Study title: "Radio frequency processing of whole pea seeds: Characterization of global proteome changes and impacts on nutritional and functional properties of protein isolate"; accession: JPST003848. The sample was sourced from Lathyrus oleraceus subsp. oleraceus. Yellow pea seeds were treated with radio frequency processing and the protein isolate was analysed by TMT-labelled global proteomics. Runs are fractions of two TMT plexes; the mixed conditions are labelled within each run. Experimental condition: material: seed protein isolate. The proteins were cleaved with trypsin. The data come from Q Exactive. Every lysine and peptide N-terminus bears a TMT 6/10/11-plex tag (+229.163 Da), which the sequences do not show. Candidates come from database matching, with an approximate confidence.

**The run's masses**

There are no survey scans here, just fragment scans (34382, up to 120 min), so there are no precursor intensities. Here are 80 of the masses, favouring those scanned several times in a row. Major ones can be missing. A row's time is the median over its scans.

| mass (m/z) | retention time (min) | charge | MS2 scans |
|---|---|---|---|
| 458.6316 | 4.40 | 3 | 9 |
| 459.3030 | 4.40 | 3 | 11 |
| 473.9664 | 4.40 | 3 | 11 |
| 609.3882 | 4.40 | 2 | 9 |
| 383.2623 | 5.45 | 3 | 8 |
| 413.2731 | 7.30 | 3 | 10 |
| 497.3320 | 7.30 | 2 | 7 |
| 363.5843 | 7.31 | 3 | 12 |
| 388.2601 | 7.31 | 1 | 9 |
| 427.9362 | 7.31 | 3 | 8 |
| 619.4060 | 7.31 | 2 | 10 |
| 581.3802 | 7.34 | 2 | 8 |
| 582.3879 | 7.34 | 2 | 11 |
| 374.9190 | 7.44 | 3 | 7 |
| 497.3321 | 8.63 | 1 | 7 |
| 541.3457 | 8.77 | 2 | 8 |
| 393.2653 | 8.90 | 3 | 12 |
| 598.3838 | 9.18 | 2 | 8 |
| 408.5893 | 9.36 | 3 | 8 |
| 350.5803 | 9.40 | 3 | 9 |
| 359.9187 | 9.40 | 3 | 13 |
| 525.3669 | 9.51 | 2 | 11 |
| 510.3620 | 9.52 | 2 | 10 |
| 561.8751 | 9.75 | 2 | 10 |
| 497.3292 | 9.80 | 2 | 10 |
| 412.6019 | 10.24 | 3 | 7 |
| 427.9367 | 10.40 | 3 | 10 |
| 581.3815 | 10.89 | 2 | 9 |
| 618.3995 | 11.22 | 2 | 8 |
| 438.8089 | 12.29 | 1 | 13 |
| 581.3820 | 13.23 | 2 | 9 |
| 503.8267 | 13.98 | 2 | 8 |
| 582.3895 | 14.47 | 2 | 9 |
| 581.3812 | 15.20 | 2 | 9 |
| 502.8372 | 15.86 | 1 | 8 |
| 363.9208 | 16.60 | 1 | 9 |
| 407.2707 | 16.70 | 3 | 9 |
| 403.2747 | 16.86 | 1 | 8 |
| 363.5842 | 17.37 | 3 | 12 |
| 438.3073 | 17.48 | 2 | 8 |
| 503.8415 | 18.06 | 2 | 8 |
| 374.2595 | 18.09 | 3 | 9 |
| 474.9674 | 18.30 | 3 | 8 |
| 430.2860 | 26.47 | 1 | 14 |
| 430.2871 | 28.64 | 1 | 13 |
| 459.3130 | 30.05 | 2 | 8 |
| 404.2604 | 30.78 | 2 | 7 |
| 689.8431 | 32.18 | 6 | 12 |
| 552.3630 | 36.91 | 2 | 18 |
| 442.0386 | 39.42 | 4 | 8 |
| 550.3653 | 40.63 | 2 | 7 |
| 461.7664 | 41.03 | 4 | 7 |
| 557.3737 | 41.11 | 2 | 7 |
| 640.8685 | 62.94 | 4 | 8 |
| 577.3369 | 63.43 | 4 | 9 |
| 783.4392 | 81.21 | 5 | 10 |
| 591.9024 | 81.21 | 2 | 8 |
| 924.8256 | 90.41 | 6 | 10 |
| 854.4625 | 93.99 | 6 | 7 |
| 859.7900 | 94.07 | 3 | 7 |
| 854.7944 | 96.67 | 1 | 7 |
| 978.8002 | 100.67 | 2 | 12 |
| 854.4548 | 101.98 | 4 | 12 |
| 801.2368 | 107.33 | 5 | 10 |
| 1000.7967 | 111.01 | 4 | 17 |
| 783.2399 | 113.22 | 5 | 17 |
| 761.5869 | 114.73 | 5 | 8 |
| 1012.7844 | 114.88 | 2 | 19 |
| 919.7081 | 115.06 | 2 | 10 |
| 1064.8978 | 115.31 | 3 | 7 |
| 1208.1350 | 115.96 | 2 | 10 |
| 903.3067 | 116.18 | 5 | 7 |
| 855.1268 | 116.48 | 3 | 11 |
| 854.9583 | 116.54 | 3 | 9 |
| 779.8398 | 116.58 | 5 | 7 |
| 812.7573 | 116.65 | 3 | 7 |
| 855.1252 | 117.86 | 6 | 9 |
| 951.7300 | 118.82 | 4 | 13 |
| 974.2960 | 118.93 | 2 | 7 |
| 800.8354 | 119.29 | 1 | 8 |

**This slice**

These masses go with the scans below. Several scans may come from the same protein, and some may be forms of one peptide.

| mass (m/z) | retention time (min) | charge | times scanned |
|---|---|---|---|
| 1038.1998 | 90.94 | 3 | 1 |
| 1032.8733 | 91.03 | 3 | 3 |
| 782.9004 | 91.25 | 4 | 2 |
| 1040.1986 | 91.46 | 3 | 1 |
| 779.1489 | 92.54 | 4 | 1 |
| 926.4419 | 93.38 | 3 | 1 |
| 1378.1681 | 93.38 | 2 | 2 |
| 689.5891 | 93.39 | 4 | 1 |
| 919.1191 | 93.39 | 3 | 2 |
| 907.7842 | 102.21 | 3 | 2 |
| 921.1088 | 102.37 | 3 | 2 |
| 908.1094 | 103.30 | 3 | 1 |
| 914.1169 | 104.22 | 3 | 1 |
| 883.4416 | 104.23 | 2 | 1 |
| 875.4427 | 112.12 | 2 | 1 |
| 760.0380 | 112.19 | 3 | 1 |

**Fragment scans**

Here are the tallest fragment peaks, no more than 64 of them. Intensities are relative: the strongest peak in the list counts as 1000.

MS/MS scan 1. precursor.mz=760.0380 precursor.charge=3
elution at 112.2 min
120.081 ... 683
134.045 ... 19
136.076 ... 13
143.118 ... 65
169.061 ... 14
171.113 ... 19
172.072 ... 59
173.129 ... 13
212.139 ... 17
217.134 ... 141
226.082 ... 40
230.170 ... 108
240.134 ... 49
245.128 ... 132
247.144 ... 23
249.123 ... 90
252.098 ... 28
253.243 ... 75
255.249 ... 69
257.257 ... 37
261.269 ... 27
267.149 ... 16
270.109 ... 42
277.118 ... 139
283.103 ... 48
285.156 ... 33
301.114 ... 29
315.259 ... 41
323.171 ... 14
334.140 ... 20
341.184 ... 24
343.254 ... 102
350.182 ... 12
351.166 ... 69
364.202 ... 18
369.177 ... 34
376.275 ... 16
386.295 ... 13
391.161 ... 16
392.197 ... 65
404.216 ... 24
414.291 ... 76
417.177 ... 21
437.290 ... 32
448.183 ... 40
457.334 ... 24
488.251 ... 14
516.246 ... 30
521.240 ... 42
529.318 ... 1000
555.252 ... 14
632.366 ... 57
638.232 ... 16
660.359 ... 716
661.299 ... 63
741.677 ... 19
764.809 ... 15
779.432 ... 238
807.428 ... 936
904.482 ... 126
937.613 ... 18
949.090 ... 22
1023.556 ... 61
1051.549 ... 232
Peak identities: 529.318 b3; 807.428 b5; 660.359 b4; 120.081 imm(F); 779.432 a5; 1051.549 b7; 217.134 int(FP-CO); 277.118 int(FE); 245.128 int(FP); 904.482 b6; 230.170 intact tag; 343.254 b1; 249.123 int(FE-CO); 414.291 b2; 143.118 int(GI-CO); 392.197 int(FPF); 1023.556 a7; 172.072 int(NG); 632.366 a4; 283.103 int(ENG-H2O); 521.240 int(PFFE); 315.259 a1; 448.183 int(FENG); 285.156 int(NGI); 301.114 int(ENG); 247.144 int(VF); 334.140 int(FEG); 134.045 y1; 171.113 int(GI); 391.161 int(FEN); 386.295 a2
Ranking: {"IADMFPFFEGTVFENGID": "90%"}
From: Albumin-2 (P08688)

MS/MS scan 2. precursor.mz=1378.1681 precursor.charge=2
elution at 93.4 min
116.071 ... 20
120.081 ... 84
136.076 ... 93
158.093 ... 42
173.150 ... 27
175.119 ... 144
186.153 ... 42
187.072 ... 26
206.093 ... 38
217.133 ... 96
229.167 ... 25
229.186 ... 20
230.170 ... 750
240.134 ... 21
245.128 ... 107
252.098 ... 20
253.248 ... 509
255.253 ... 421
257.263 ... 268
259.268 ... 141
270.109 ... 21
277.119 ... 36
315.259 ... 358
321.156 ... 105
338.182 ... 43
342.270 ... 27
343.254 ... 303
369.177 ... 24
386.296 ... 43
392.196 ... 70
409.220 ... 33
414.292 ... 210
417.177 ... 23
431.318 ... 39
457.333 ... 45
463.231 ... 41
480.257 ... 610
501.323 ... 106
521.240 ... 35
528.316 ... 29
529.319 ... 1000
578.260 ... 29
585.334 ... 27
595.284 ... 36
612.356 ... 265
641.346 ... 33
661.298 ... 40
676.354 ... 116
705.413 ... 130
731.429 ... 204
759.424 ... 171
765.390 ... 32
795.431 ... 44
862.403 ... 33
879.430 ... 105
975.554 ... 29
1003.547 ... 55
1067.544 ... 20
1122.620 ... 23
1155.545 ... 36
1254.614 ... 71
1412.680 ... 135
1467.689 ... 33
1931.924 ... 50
Against scan 1, the neutral mass is about 477.23 Da heavier. Recurring here: that scan's b1, b2 and b3.
Peak identities: 529.319 b3; 230.170 intact tag; 480.257 y4; 315.259 a1; 343.254 b1; 612.356 b4-CH4SO; 414.292 b2; 759.424 b5-CH4SO; 175.119 y1; 1412.680 y13; 676.354 b4; 245.128 int(FP); 501.323 a3; 321.156 y2-NH3; 879.430 y8; 217.133 int(FP-CO); 136.076 imm(Y); 120.081 imm(F); 1254.614 y11; 392.196 y3-NH3; 1003.547 b7-CH4SO; 386.296 a2; 338.182 y2; 158.093 y1-NH3; 463.231 y4-NH3; 595.284 y5; 1155.545 y10; 277.119 int(FE); 521.240 int(PFFE); 862.403 y8-NH3; 409.220 y3; 765.390 y7; 578.260 y5-NH3; 187.072 int(AD); 1067.544 b7
Ranking: {"IADM[+15.9949]FPFFEGTVFENGIDAAYR": "99%"}
From: Albumin-2 (P08688)

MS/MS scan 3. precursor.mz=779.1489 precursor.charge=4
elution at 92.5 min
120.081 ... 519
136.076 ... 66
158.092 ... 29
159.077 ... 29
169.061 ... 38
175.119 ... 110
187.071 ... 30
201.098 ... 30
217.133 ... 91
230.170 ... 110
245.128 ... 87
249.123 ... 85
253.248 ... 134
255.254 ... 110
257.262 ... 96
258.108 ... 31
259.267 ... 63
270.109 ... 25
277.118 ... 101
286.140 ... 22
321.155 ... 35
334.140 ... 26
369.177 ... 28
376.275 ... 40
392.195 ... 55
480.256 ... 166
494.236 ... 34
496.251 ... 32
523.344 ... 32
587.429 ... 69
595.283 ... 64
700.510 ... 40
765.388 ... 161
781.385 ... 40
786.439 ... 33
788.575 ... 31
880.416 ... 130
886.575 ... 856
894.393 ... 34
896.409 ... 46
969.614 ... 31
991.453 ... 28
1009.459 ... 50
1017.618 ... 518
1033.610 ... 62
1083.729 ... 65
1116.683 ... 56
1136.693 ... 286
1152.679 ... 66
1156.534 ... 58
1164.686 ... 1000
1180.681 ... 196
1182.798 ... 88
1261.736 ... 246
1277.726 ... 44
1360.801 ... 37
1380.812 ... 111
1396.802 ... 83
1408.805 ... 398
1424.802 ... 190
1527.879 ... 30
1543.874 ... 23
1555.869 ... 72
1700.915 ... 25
Against scan 2, this peptide measures about 358.24 Da heavier. Recurring here: that scan's y1, y4, y5 and y7.
Peak identities: 886.575 b4; 120.081 imm(F); 1180.681 b6; 1424.802 b8; 480.256 y4; 765.388 y7; 880.416 y8; 175.119 y1; 230.170 intact tag; 1396.802 a8; 587.429 b1; 136.076 imm(Y); 1152.679 a6; 595.283 y5; 1033.610 b5; 1156.534 y10; 1116.683 b6-CH4SO; 392.195 y3-NH3; 1009.459 y9; 1277.726 b7; 700.510 b2; 1360.801 b8-CH4SO; 321.155 y2-NH3; 786.439 b9^2; 969.614 b5-CH4SO; 258.108 int(DAA); 158.092 y1-NH3; 991.453 y9-H2O; 334.140 int(FEG); 1700.915 b10; 286.140 int(N[+0.9840]GI)
Ranking: {"KIADM[+15.9949]FPFFEGTVFEN[+0.9840]GIDAAYR": "55%", "KIADMFP[+15.9949]FFEGTVFEN[+0.9840]GIDAAYR": "45%"}
From: Albumin-2 (P08688)

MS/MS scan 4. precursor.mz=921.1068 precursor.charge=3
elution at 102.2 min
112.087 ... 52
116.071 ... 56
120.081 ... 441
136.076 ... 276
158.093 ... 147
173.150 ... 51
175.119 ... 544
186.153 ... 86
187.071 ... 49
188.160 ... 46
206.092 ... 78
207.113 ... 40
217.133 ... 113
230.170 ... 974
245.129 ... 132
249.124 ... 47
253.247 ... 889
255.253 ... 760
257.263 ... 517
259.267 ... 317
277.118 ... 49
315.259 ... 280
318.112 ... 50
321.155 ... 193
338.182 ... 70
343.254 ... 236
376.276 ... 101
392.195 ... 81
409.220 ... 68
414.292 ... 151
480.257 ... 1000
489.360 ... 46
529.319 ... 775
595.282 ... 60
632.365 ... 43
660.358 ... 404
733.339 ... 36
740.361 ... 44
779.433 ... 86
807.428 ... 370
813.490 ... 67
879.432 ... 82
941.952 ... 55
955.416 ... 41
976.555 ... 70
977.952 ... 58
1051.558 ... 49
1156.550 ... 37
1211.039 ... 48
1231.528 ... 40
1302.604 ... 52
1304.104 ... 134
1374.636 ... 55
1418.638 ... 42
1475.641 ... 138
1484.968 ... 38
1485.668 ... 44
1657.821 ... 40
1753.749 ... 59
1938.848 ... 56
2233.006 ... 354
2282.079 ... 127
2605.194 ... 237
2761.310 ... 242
Compared with scan 2, the neutral mass is about 5.98 Da heavier. The peaks in common include that scan's b2, b3, y1, y2, y3, y4, y5 and y8.
Peak identities: 480.257 y4; 230.170 intact tag; 529.319 b3; 175.119 y1; 120.081 imm(F); 660.358 b4; 807.428 b5; 2233.006 y19; 315.259 a1; 136.076 imm(Y); 2761.310 precursor; 343.254 b1; 321.155 y2-NH3; 414.292 b2; 158.093 y1-NH3; 245.129 int(FP); 2282.079 b18; 217.133 int(FP-CO); 779.433 a5; 879.432 y8; 392.195 y3-NH3; 338.182 y2; 409.220 y3; 595.282 y5; 977.952 y17^2; 112.087 imm(R-NH3); 318.112 int(ADM); 187.071 int(AD); 277.118 int(FE); 1051.558 b7; 249.124 int(FE-CO); 632.365 a4
Ranking: {"IADMFPFFEGTVFENGIDAAYR with a sodium ion in place of a proton (+21.982 Da); the site is not settled": "90%"}
From: Albumin-2 (P08688)

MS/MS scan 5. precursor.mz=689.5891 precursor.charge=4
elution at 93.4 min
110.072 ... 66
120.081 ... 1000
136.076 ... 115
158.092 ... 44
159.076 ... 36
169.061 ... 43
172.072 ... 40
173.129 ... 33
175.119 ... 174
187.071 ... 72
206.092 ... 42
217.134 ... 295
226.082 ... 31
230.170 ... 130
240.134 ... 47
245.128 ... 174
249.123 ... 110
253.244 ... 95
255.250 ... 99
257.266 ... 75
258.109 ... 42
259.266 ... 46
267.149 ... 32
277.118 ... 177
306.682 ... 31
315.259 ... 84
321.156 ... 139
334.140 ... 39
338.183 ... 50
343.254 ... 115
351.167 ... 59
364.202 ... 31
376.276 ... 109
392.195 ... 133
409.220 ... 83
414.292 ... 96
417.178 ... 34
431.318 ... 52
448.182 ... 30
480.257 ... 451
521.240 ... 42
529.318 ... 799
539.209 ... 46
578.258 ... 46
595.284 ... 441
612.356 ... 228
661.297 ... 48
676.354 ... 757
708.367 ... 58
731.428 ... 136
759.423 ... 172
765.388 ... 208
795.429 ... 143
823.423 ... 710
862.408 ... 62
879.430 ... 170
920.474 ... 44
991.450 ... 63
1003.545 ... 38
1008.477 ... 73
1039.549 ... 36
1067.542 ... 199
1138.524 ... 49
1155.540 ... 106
Same neutral mass as scan 2, in a different charge state and at about the same time. Recurring here: scan 2's y1, y2, y3, y4, y5, y7, y8 and y10.
Peak identities: 120.081 imm(F); 529.318 b3; 676.354 b4; 823.423 b5; 480.257 y4; 595.284 y5; 217.134 int(FP-CO); 612.356 b4-CH4SO; 765.388 y7; 1067.542 b7; 277.118 int(FE); 175.119 y1; 245.128 int(FP); 759.423 b5-CH4SO; 879.430 y8; 795.429 a5; 321.156 y2-NH3; 392.195 y3-NH3; 230.170 intact tag; 136.076 imm(Y); 343.254 b1; 249.123 int(FE-CO); 1155.540 y10; 414.292 b2; 315.259 a1; 409.220 y3; 1008.477 y9; 187.071 int(AD); 991.450 y9-NH3; 862.408 y8-NH3; 708.367 y6; 338.183 y2; 1138.524 y10-NH3; 578.258 y5-NH3; 920.474 b6; 158.092 y1-NH3; 258.109 int(DAA); 521.240 int(PFFE); 172.072 int(NG); 334.140 int(FEG); 1003.545 b7-CH4SO; 1039.549 a7; 159.076 int(GT); 448.182 int(FENG)
Ranking: {"IADM[+15.9949]FPFFEGTVFENGIDAAYR": "99%"}
From: Albumin-2 (P08688)

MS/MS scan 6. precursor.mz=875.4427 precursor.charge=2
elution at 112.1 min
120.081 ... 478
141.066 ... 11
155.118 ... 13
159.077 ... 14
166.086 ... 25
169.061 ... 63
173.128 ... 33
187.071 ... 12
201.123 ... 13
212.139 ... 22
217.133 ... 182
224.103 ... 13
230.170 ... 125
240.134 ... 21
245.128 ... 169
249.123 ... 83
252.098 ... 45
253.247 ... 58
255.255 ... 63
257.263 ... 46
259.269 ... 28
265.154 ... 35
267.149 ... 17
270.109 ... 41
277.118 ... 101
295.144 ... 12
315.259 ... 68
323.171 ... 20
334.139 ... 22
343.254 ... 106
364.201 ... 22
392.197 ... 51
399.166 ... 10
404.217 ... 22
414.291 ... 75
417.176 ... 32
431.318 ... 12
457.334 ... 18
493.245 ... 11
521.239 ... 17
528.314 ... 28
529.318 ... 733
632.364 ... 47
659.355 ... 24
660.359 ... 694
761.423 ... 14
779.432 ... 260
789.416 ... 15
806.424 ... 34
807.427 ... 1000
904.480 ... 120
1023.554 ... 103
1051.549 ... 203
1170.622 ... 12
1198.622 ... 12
Against scan 1, the neutral mass is about 528.22 Da lighter. Recurring here: scan 1's b1, b2, b3, b4, b5, b6 and b7.
Peak identities: 807.427 b5; 529.318 b3; 660.359 b4; 120.081 imm(F); 779.432 a5; 1051.549 b7; 217.133 int(FP-CO); 245.128 int(FP); 230.170 intact tag; 904.480 b6; 343.254 b1; 1023.554 a7; 277.118 int(FE); 249.123 int(FE-CO); 414.291 b2; 315.259 a1; 392.197 int(FPF); 632.364 a4; 265.154 y2; 173.128 int(TV-CO); 166.086 y1; 334.139 int(FEG); 267.149 int(FF-CO); 521.239 int(PFFE); 789.416 b5-H2O; 159.077 int(GT); 201.123 int(TV); 187.071 int(AD); 1170.622 a8; 1198.622 b8; 295.144 int(FF); 141.066 int(GT-H2O)
Ranking: {"IADMFPFFEGTVF": "99%"}
From: Albumin-2 (P08688)

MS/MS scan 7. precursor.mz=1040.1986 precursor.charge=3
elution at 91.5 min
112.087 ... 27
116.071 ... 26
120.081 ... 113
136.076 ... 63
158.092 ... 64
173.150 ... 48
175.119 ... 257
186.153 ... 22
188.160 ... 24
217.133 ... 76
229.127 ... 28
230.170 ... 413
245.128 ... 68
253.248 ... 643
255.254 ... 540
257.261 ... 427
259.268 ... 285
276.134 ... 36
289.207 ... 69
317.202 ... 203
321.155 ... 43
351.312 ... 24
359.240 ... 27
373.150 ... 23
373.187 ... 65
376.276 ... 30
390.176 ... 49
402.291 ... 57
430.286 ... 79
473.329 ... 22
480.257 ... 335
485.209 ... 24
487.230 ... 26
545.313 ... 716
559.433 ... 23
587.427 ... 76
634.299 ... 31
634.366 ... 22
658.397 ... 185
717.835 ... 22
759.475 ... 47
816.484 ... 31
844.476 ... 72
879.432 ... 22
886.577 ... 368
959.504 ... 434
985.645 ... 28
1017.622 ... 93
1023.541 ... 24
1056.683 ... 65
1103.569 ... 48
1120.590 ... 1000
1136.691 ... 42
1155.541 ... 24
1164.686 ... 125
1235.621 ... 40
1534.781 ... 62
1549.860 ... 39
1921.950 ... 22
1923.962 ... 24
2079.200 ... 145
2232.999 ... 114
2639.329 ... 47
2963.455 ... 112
Peak identities: 1120.590 b15^2; 230.170 intact tag; 886.577 b4; 480.257 y4; 175.119 y1; 1164.686 b6; 2232.999 y19; 120.081 imm(F); 1017.622 b5; 587.427 b1; 158.092 y1-NH3; 136.076 imm(Y); 2639.329 b19; 321.155 y2-NH3; 1136.691 a6; 112.087 imm(R-NH3); 1155.541 y10; 559.433 a1; 879.432 y8
Ranking: {"KIADMFPFFEGTVFENGIDAAYR and a sodium ion in place of a proton (+21.982 Da), position not fixed by the fragments": "40%"}
From: Albumin-2 (P08688), if the peptide is right

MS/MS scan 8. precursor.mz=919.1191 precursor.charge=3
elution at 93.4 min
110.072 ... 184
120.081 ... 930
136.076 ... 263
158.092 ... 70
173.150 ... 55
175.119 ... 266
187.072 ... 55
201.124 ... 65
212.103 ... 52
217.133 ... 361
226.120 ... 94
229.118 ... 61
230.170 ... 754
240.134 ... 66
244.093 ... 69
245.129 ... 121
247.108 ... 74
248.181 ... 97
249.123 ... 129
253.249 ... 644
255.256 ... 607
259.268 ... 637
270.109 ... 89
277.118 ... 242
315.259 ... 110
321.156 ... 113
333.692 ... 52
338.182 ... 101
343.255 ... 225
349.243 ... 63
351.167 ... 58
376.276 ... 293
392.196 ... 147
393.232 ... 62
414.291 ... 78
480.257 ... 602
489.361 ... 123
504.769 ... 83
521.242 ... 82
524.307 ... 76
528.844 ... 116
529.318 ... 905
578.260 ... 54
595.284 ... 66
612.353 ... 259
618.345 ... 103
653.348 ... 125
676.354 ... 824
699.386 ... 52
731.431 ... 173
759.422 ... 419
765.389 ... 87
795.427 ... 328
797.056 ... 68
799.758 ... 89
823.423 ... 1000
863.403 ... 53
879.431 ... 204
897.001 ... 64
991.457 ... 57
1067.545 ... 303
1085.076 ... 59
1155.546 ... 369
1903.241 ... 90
The same neutral mass as scan 5, in a different charge state and at about the same time. The peaks in common include that scan's b7, y1, y2, y4, y5, y7, y8 and y10.
Peak identities: 823.423 b5; 120.081 imm(F); 529.318 b3; 676.354 b4; 230.170 intact tag; 480.257 y4; 759.422 b5-CH4SO; 1155.546 y10; 217.133 int(FP-CO); 795.427 a5; 1067.545 b7; 175.119 y1; 136.076 imm(Y); 612.353 b4-CH4SO; 277.118 int(FE); 343.255 b1; 879.431 y8; 392.196 y3-NH3; 249.123 int(FE-CO); 245.129 int(FP); 321.156 y2-NH3; 315.259 a1; 338.182 y2; 765.389 y7; 521.242 int(PFFE); 414.291 b2; 158.092 y1-NH3; 244.093 int(EN); 595.284 y5; 201.124 int(TV); 229.118 int(ID); 991.457 y9-NH3; 187.072 int(AD); 578.260 y5-NH3
Ranking: {"IADM[+15.9949]FPFFEGTVFENGIDAAYR": "99%"}
From: Albumin-2 (P08688)

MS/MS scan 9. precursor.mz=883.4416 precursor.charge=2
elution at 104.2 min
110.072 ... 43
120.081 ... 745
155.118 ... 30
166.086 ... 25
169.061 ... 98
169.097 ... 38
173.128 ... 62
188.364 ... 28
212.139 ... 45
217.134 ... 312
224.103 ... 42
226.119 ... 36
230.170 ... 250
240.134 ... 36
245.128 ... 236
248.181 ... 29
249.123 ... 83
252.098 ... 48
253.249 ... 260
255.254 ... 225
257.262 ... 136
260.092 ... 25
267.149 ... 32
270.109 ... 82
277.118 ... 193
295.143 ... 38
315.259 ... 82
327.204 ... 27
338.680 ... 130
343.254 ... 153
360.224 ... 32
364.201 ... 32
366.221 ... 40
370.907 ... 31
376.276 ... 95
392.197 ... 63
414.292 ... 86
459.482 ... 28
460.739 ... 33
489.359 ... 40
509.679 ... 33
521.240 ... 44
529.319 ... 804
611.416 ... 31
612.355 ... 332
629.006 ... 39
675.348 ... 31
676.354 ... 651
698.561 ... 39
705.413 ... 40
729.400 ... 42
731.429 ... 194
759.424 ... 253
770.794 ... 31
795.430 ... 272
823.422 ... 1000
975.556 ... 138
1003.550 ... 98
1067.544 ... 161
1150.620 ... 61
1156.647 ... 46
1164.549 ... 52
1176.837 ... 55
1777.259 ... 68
Relative to scan 6, this peptide measures about 16.00 Da heavier. The peaks in common include that scan's b1, b2, b3 and y1. Moved by the same mass: that scan's b4 to 676.354, b5 to 823.422, b7 to 1067.544.
Peak identities: 823.422 b5; 529.319 b3; 120.081 imm(F); 676.354 b4; 612.355 b4-CH4SO; 217.134 int(FP-CO); 795.430 a5; 759.424 b5-CH4SO; 230.170 intact tag; 245.128 int(FP); 277.118 int(FE); 1067.544 b7; 343.254 b1; 1003.550 b7-CH4SO; 414.292 b2; 249.123 int(FE-CO); 315.259 a1; 392.197 int(FPF); 1150.620 b8-CH4SO; 521.240 int(PFFE); 295.143 int(FF); 267.149 int(FF-CO); 166.086 y1
Ranking: {"IADM[+15.9949]FPFFEGTVF": "99%"}
From: Albumin-2 (P08688)

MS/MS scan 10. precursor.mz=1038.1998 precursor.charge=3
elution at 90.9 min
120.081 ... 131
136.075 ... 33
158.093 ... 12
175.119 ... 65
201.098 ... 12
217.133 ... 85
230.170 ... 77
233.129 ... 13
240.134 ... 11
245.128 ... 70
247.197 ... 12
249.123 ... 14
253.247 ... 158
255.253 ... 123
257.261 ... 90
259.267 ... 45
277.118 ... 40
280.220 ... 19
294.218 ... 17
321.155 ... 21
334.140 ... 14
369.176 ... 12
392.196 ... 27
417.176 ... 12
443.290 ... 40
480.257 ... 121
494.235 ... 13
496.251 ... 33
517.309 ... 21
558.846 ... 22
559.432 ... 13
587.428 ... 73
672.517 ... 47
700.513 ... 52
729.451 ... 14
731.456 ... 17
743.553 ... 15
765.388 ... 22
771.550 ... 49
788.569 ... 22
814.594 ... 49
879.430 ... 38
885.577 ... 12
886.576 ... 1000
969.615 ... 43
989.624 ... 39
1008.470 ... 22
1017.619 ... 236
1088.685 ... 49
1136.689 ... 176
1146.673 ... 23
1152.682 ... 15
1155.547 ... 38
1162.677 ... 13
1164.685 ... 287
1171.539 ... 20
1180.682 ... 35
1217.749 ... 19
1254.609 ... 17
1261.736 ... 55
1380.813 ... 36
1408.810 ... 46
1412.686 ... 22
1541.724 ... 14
Relative to scan 8, the neutral mass is about 357.24 Da heavier. Shared peaks include that scan's y1, y4, y7, y8 and y10. Shifted by that mass: scan 8's b1 to 700.513 (b2 here), b2 to 771.550 (b3 here), b3 to 886.576 (b4 here), b5 to 1180.682 (b6 here).
Peak identities: 886.576 b4; 120.081 imm(F); 480.257 y4; 217.133 int(FP-CO); 230.170 intact tag; 587.428 b1; 245.128 int(FP); 175.119 y1; 700.513 b2; 771.550 b3; 672.517 a2; 969.615 b5-CH4SO; 277.118 int(FE); 879.430 y8; 1155.547 y10; 1180.682 b6; 136.075 imm(Y); 392.196 y3-NH3; 1008.470 y9; 1412.686 y13; 765.388 y7; 321.155 y2-NH3; 517.309 b5^2; 294.218 b1^2; 1254.609 y11; 1152.682 a6; 743.553 a3; 1541.724 y14; 249.123 int(FE-CO); 334.140 int(FEG); 1162.677 b6-H2O; 559.432 a1; 158.093 y1-NH3
Ranking: {"KIADM[+15.9949]FPFFEGTVFENGIDAAYR": "98%"}
From: Albumin-2 (P08688)

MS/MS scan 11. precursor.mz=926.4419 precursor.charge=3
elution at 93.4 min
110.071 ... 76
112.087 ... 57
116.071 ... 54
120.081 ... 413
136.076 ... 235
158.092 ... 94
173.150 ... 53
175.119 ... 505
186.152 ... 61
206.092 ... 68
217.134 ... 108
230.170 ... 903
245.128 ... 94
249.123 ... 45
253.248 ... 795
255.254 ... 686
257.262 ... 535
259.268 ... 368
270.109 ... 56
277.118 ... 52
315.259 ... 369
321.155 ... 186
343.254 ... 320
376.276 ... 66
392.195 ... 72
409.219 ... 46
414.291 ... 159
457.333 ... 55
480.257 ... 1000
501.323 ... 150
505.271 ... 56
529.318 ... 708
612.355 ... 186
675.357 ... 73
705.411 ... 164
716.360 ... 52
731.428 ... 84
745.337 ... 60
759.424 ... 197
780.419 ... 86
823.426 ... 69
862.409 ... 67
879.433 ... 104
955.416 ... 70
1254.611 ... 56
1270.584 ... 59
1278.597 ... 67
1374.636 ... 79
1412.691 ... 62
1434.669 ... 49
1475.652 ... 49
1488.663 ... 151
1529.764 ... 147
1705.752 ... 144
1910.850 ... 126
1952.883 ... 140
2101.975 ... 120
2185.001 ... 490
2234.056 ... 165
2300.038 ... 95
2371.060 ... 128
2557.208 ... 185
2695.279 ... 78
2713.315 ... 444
Compared with scan 4, the neutral mass is about 16.01 Da heavier. Shared peaks include scan 4's b1, b2, b3, y1, y3, y4 and y8. Moved by the same mass: that scan's b5 to 823.426.
Peak identities: 480.257 y4; 230.170 intact tag; 529.318 b3; 175.119 y1; 2185.001 y19-CH4SO; 120.081 imm(F); 315.259 a1; 343.254 b1; 136.076 imm(Y); 759.424 b5-CH4SO; 321.155 y2-NH3; 612.355 b4-CH4SO; 2234.056 b18-CH4SO; 414.291 b2; 501.323 a3; 2371.060 y21-CH4SO; 2101.975 y18; 879.433 y8; 2300.038 y20-CH4SO; 158.092 y1-NH3; 392.195 y3-NH3; 823.426 b5; 862.409 y8-NH3; 1412.691 y13; 112.087 imm(R-NH3); 1254.611 y11; 409.219 y3
Ranking: {"IADM[+15.9949]FPFFEGTVFENGIDAAYR with a sodium ion in place of a proton (+21.982 Da) (unlocalised)": "90%"}
From: Albumin-2 (P08688)

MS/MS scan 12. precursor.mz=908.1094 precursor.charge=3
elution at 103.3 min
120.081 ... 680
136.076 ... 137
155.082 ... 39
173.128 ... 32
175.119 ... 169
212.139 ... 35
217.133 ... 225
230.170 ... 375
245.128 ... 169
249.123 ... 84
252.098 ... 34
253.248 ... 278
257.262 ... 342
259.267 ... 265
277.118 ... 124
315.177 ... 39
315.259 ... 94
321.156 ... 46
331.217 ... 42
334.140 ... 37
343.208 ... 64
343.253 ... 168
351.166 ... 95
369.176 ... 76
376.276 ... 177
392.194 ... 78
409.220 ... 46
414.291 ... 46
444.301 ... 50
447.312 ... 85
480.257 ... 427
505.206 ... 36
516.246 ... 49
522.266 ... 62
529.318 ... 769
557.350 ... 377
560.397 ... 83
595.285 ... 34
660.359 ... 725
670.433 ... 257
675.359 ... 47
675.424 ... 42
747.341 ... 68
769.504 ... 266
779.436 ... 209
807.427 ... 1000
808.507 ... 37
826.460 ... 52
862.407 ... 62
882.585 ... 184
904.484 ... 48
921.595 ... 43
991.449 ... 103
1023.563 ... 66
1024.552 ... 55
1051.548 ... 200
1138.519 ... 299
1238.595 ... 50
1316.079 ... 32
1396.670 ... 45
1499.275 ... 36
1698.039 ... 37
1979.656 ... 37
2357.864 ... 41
Compared with scan 2, this peptide measures about 33.02 Da lighter. Shared peaks include that scan's b1, b2, b3, y1, y3, y4 and y5.
Peak identities: 807.427 b5; 529.318 b3; 660.359 b4; 120.081 imm(F); 480.257 y4; 230.170 intact tag; 1138.519 y10; 217.133 int(FP-CO); 779.436 a5; 1051.548 b7; 175.119 y1; 245.128 int(FP); 343.253 b1; 136.076 imm(Y); 277.118 int(FE); 991.449 y9; 315.259 a1; 249.123 int(FE-CO); 392.194 y3-NH3; 862.407 y8; 904.484 b6; 414.291 b2; 409.220 y3; 321.156 y2-NH3; 334.140 int(FEG); 595.285 y5
Ranking: {"IADMFPFFEGTVFEN[-17.0265]GIDAAYR": "70%"}
From: Albumin-2 (P08688), if the peptide is right

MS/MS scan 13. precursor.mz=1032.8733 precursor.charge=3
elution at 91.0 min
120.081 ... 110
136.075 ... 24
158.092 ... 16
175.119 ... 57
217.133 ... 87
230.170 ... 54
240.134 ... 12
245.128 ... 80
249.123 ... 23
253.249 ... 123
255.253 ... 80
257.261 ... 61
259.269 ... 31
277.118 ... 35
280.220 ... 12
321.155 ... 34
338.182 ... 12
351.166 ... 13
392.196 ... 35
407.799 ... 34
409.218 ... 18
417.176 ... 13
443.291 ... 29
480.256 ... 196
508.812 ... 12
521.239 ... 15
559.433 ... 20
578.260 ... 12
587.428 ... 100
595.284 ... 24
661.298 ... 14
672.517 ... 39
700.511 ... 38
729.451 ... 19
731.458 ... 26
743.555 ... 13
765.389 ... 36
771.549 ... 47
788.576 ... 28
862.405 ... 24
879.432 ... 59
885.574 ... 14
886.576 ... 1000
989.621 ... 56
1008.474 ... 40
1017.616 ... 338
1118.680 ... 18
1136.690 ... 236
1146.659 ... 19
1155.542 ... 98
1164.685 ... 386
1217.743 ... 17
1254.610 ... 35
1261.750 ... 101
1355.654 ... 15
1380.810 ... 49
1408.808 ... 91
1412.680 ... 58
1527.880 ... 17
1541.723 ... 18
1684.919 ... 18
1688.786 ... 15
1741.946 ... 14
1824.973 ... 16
Compared with scan 10, the neutral mass is about 15.98 Da lighter. The peaks in common include that scan's y4, y7, y8, y9, y10, y11, y13 and y14. Moved by the same mass: scan 10's b6 to 1164.685.
Peak identities: 886.576 b4; 1164.685 b6; 1017.616 b5; 1136.690 a6; 480.256 y4; 120.081 imm(F); 587.428 b1; 1155.542 y10; 1408.808 b8; 217.133 int(FP-CO); 245.128 int(FP); 879.432 y8; 1412.680 y13; 175.119 y1; 989.621 a5; 230.170 intact tag; 1380.810 a8; 771.549 b3; 1008.474 y9; 672.517 a2; 700.511 b2; 765.389 y7; 277.118 int(FE); 1254.610 y11; 392.196 y3-NH3; 321.155 y2-NH3; 595.284 y5; 862.405 y8-NH3; 136.075 imm(Y); 249.123 int(FE-CO); 559.433 a1; 1541.723 y14; 1684.919 b10; 409.218 y3; 1824.973 b12-H2O; 158.092 y1-NH3; 1355.654 y12; 1688.786 y15; 521.239 int(PFFE); 1741.946 b11; 743.555 a3; 338.182 y2; 578.260 y5-NH3
Ranking: {"KIADMFPFFEGTVFENGIDAAYR": "99%"}
From: Albumin-2 (P08688)

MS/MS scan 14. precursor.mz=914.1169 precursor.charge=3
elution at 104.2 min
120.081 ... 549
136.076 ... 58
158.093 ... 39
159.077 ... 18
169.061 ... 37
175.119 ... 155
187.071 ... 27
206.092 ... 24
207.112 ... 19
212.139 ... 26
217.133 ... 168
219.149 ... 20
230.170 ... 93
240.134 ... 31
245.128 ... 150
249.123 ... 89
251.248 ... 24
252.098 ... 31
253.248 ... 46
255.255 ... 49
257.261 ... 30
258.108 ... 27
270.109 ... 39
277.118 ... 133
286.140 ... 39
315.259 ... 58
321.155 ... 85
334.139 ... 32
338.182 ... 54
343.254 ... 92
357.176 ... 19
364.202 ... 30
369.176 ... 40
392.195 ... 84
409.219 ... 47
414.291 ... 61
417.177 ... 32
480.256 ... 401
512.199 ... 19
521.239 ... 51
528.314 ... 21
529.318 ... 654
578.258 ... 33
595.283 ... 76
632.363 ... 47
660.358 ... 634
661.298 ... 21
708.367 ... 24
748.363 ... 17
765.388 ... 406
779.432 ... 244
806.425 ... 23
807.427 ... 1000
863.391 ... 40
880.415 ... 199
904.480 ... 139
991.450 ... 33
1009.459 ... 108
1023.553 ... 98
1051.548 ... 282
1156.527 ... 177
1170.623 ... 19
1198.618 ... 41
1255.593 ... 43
Against scan 2, this peptide measures about 14.99 Da lighter. Recurring here: that scan's b2, b3, y1, y2, y3, y4, y5 and y7.
Peak identities: 807.427 b5; 529.318 b3; 660.358 b4; 120.081 imm(F); 765.388 y7; 480.256 y4; 1051.548 b7; 779.432 a5; 880.415 y8; 1156.527 y10; 217.133 int(FP-CO); 175.119 y1; 245.128 int(FP); 904.480 b6; 277.118 int(FE); 1009.459 y9; 1023.553 a7; 230.170 intact tag; 343.254 b1; 249.123 int(FE-CO); 321.155 y2-NH3; 392.195 y3-NH3; 595.283 y5; 414.291 b2; 315.259 a1; 136.076 imm(Y); 338.182 y2; 521.239 int(PFFE); 409.219 y3; 632.363 a4; 1255.593 y11; 1198.618 b8; 863.391 y8-NH3; 158.093 y1-NH3; 286.140 int(N[+0.9840]GI); 578.258 y5-NH3; 991.450 y9-H2O; 334.139 int(FEG); 187.071 int(AD); 258.108 int(DAA); 708.367 y6; 1170.623 a8; 357.176 int(GIDA); 159.077 int(GT); 748.363 y7-NH3
Ranking: {"IADMFPFFEGTVFEN[+0.9840]GIDAAYR": "99%"}
From: Albumin-2 (P08688)

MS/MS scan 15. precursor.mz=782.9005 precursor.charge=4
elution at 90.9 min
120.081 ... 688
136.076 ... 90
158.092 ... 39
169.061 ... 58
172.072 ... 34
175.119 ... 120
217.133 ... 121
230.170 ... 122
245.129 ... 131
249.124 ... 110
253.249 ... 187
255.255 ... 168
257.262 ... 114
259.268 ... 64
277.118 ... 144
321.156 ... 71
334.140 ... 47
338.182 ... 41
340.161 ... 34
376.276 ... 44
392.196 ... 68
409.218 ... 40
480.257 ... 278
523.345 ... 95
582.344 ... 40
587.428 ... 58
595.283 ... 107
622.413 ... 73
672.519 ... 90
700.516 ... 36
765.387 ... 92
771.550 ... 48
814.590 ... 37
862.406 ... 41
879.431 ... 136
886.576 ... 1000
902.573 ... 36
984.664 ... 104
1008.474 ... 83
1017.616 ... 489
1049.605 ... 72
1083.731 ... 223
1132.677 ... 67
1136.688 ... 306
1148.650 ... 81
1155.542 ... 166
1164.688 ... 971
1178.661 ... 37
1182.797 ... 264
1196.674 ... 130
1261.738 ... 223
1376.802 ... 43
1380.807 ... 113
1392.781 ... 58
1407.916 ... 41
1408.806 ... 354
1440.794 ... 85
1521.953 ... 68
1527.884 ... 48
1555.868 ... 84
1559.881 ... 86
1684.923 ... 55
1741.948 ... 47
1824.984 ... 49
Peak identities: no ion series assigned
Ranking: unassigned

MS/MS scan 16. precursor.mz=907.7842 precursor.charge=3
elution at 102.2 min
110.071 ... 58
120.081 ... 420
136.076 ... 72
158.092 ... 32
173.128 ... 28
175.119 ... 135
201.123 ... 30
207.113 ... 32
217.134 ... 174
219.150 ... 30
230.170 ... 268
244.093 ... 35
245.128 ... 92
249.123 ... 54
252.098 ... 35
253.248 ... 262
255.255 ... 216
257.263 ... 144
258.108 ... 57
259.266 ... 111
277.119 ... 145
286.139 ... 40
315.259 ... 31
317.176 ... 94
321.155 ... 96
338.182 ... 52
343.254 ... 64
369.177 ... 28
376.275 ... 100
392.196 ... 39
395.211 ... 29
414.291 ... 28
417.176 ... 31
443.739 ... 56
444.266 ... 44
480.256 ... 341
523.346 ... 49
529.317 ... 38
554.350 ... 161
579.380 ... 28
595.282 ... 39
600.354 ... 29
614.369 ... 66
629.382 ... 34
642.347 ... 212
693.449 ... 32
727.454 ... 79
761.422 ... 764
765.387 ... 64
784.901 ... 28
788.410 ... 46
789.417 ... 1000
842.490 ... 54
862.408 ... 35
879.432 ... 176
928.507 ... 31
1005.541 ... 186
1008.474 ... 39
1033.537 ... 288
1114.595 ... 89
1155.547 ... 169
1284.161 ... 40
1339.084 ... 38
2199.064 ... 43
Compared with scan 14, this peptide measures about 19.00 Da lighter. The peaks in common include scan 14's b1, b2, y1, y2, y4, y5 and y7.
Peak identities: 789.417 b5; 761.422 a5; 120.081 imm(F); 480.256 y4; 1033.537 b7; 230.170 intact tag; 642.347 b4; 1005.541 a7; 879.432 y8; 217.134 int(FP-CO); 1155.547 y10; 277.119 int(FE); 175.119 y1; 321.155 y2-NH3; 245.128 int(FP); 136.076 imm(Y); 765.387 y7; 343.254 b1; 258.108 int(DAA); 249.123 int(FE-CO); 338.182 y2; 286.139 int(GID); 595.282 y5; 1008.474 y9; 392.196 y3-NH3; 244.093 int(EN); 862.408 y8-NH3; 158.092 y1-NH3; 315.259 a1; 201.123 int(TV); 173.128 int(TV-CO); 414.291 b2
Ranking: {"IAD[-18.0106]MFPFFEGTVFENGIDAAYR": "50%"}
From: Albumin-2 (P08688), if the peptide is right

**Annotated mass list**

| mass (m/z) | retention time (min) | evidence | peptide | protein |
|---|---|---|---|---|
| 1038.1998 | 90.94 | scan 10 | KIADM[+15.9949]FPFFEGTVFENGIDAAYR | Albumin-2 (P08688) |
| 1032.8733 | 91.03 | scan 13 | KIADMFPFFEGTVFENGIDAAYR | Albumin-2 (P08688) |
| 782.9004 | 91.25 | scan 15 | unlabelled | - |
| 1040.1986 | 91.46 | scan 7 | KIADMFPFFEGTVFENGIDAAYR and a sodium ion in place of a proton (+21.982 Da), position not fixed by the fragments (only a guess) | Albumin-2 (P08688), if the peptide is right |
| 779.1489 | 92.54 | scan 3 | KIADM[+15.9949]FPFFEGTVFEN[+0.9840]GIDAAYR (site uncertain) | Albumin-2 (P08688) |
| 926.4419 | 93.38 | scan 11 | IADM[+15.9949]FPFFEGTVFENGIDAAYR with a sodium ion in place of a proton (+21.982 Da); the site is not settled | Albumin-2 (P08688) |
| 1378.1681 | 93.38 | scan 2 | IADM[+15.9949]FPFFEGTVFENGIDAAYR | Albumin-2 (P08688) |
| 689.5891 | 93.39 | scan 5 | IADM[+15.9949]FPFFEGTVFENGIDAAYR | Albumin-2 (P08688) |
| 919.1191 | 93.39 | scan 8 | IADM[+15.9949]FPFFEGTVFENGIDAAYR | Albumin-2 (P08688) |
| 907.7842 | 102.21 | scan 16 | IAD[-18.0106]MFPFFEGTVFENGIDAAYR (uncertain) | Albumin-2 (P08688), if the peptide is right |
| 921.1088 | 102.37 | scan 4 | IADMFPFFEGTVFENGIDAAYR with a sodium ion in place of a proton (+21.982 Da); the site is not settled | Albumin-2 (P08688) |
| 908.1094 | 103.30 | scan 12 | IADMFPFFEGTVFEN[-17.0265]GIDAAYR (uncertain) | Albumin-2 (P08688), if the peptide is right |
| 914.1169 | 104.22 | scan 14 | IADMFPFFEGTVFEN[+0.9840]GIDAAYR | Albumin-2 (P08688) |
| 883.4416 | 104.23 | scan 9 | IADM[+15.9949]FPFFEGTVF | Albumin-2 (P08688) |
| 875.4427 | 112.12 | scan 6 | IADMFPFFEGTVF | Albumin-2 (P08688) |
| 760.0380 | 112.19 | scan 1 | IADMFPFFEGTVFENGID | Albumin-2 (P08688) |

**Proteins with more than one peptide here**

- Scans 1, 2, 3, 4, 5, 6, 8, 9, 10, 11, 13 and 14: 4 peptides of Albumin-2 (P08688). These scans cover residues 104-126 of its 231 residues. Scans 7, 12 and 16 may belong here too.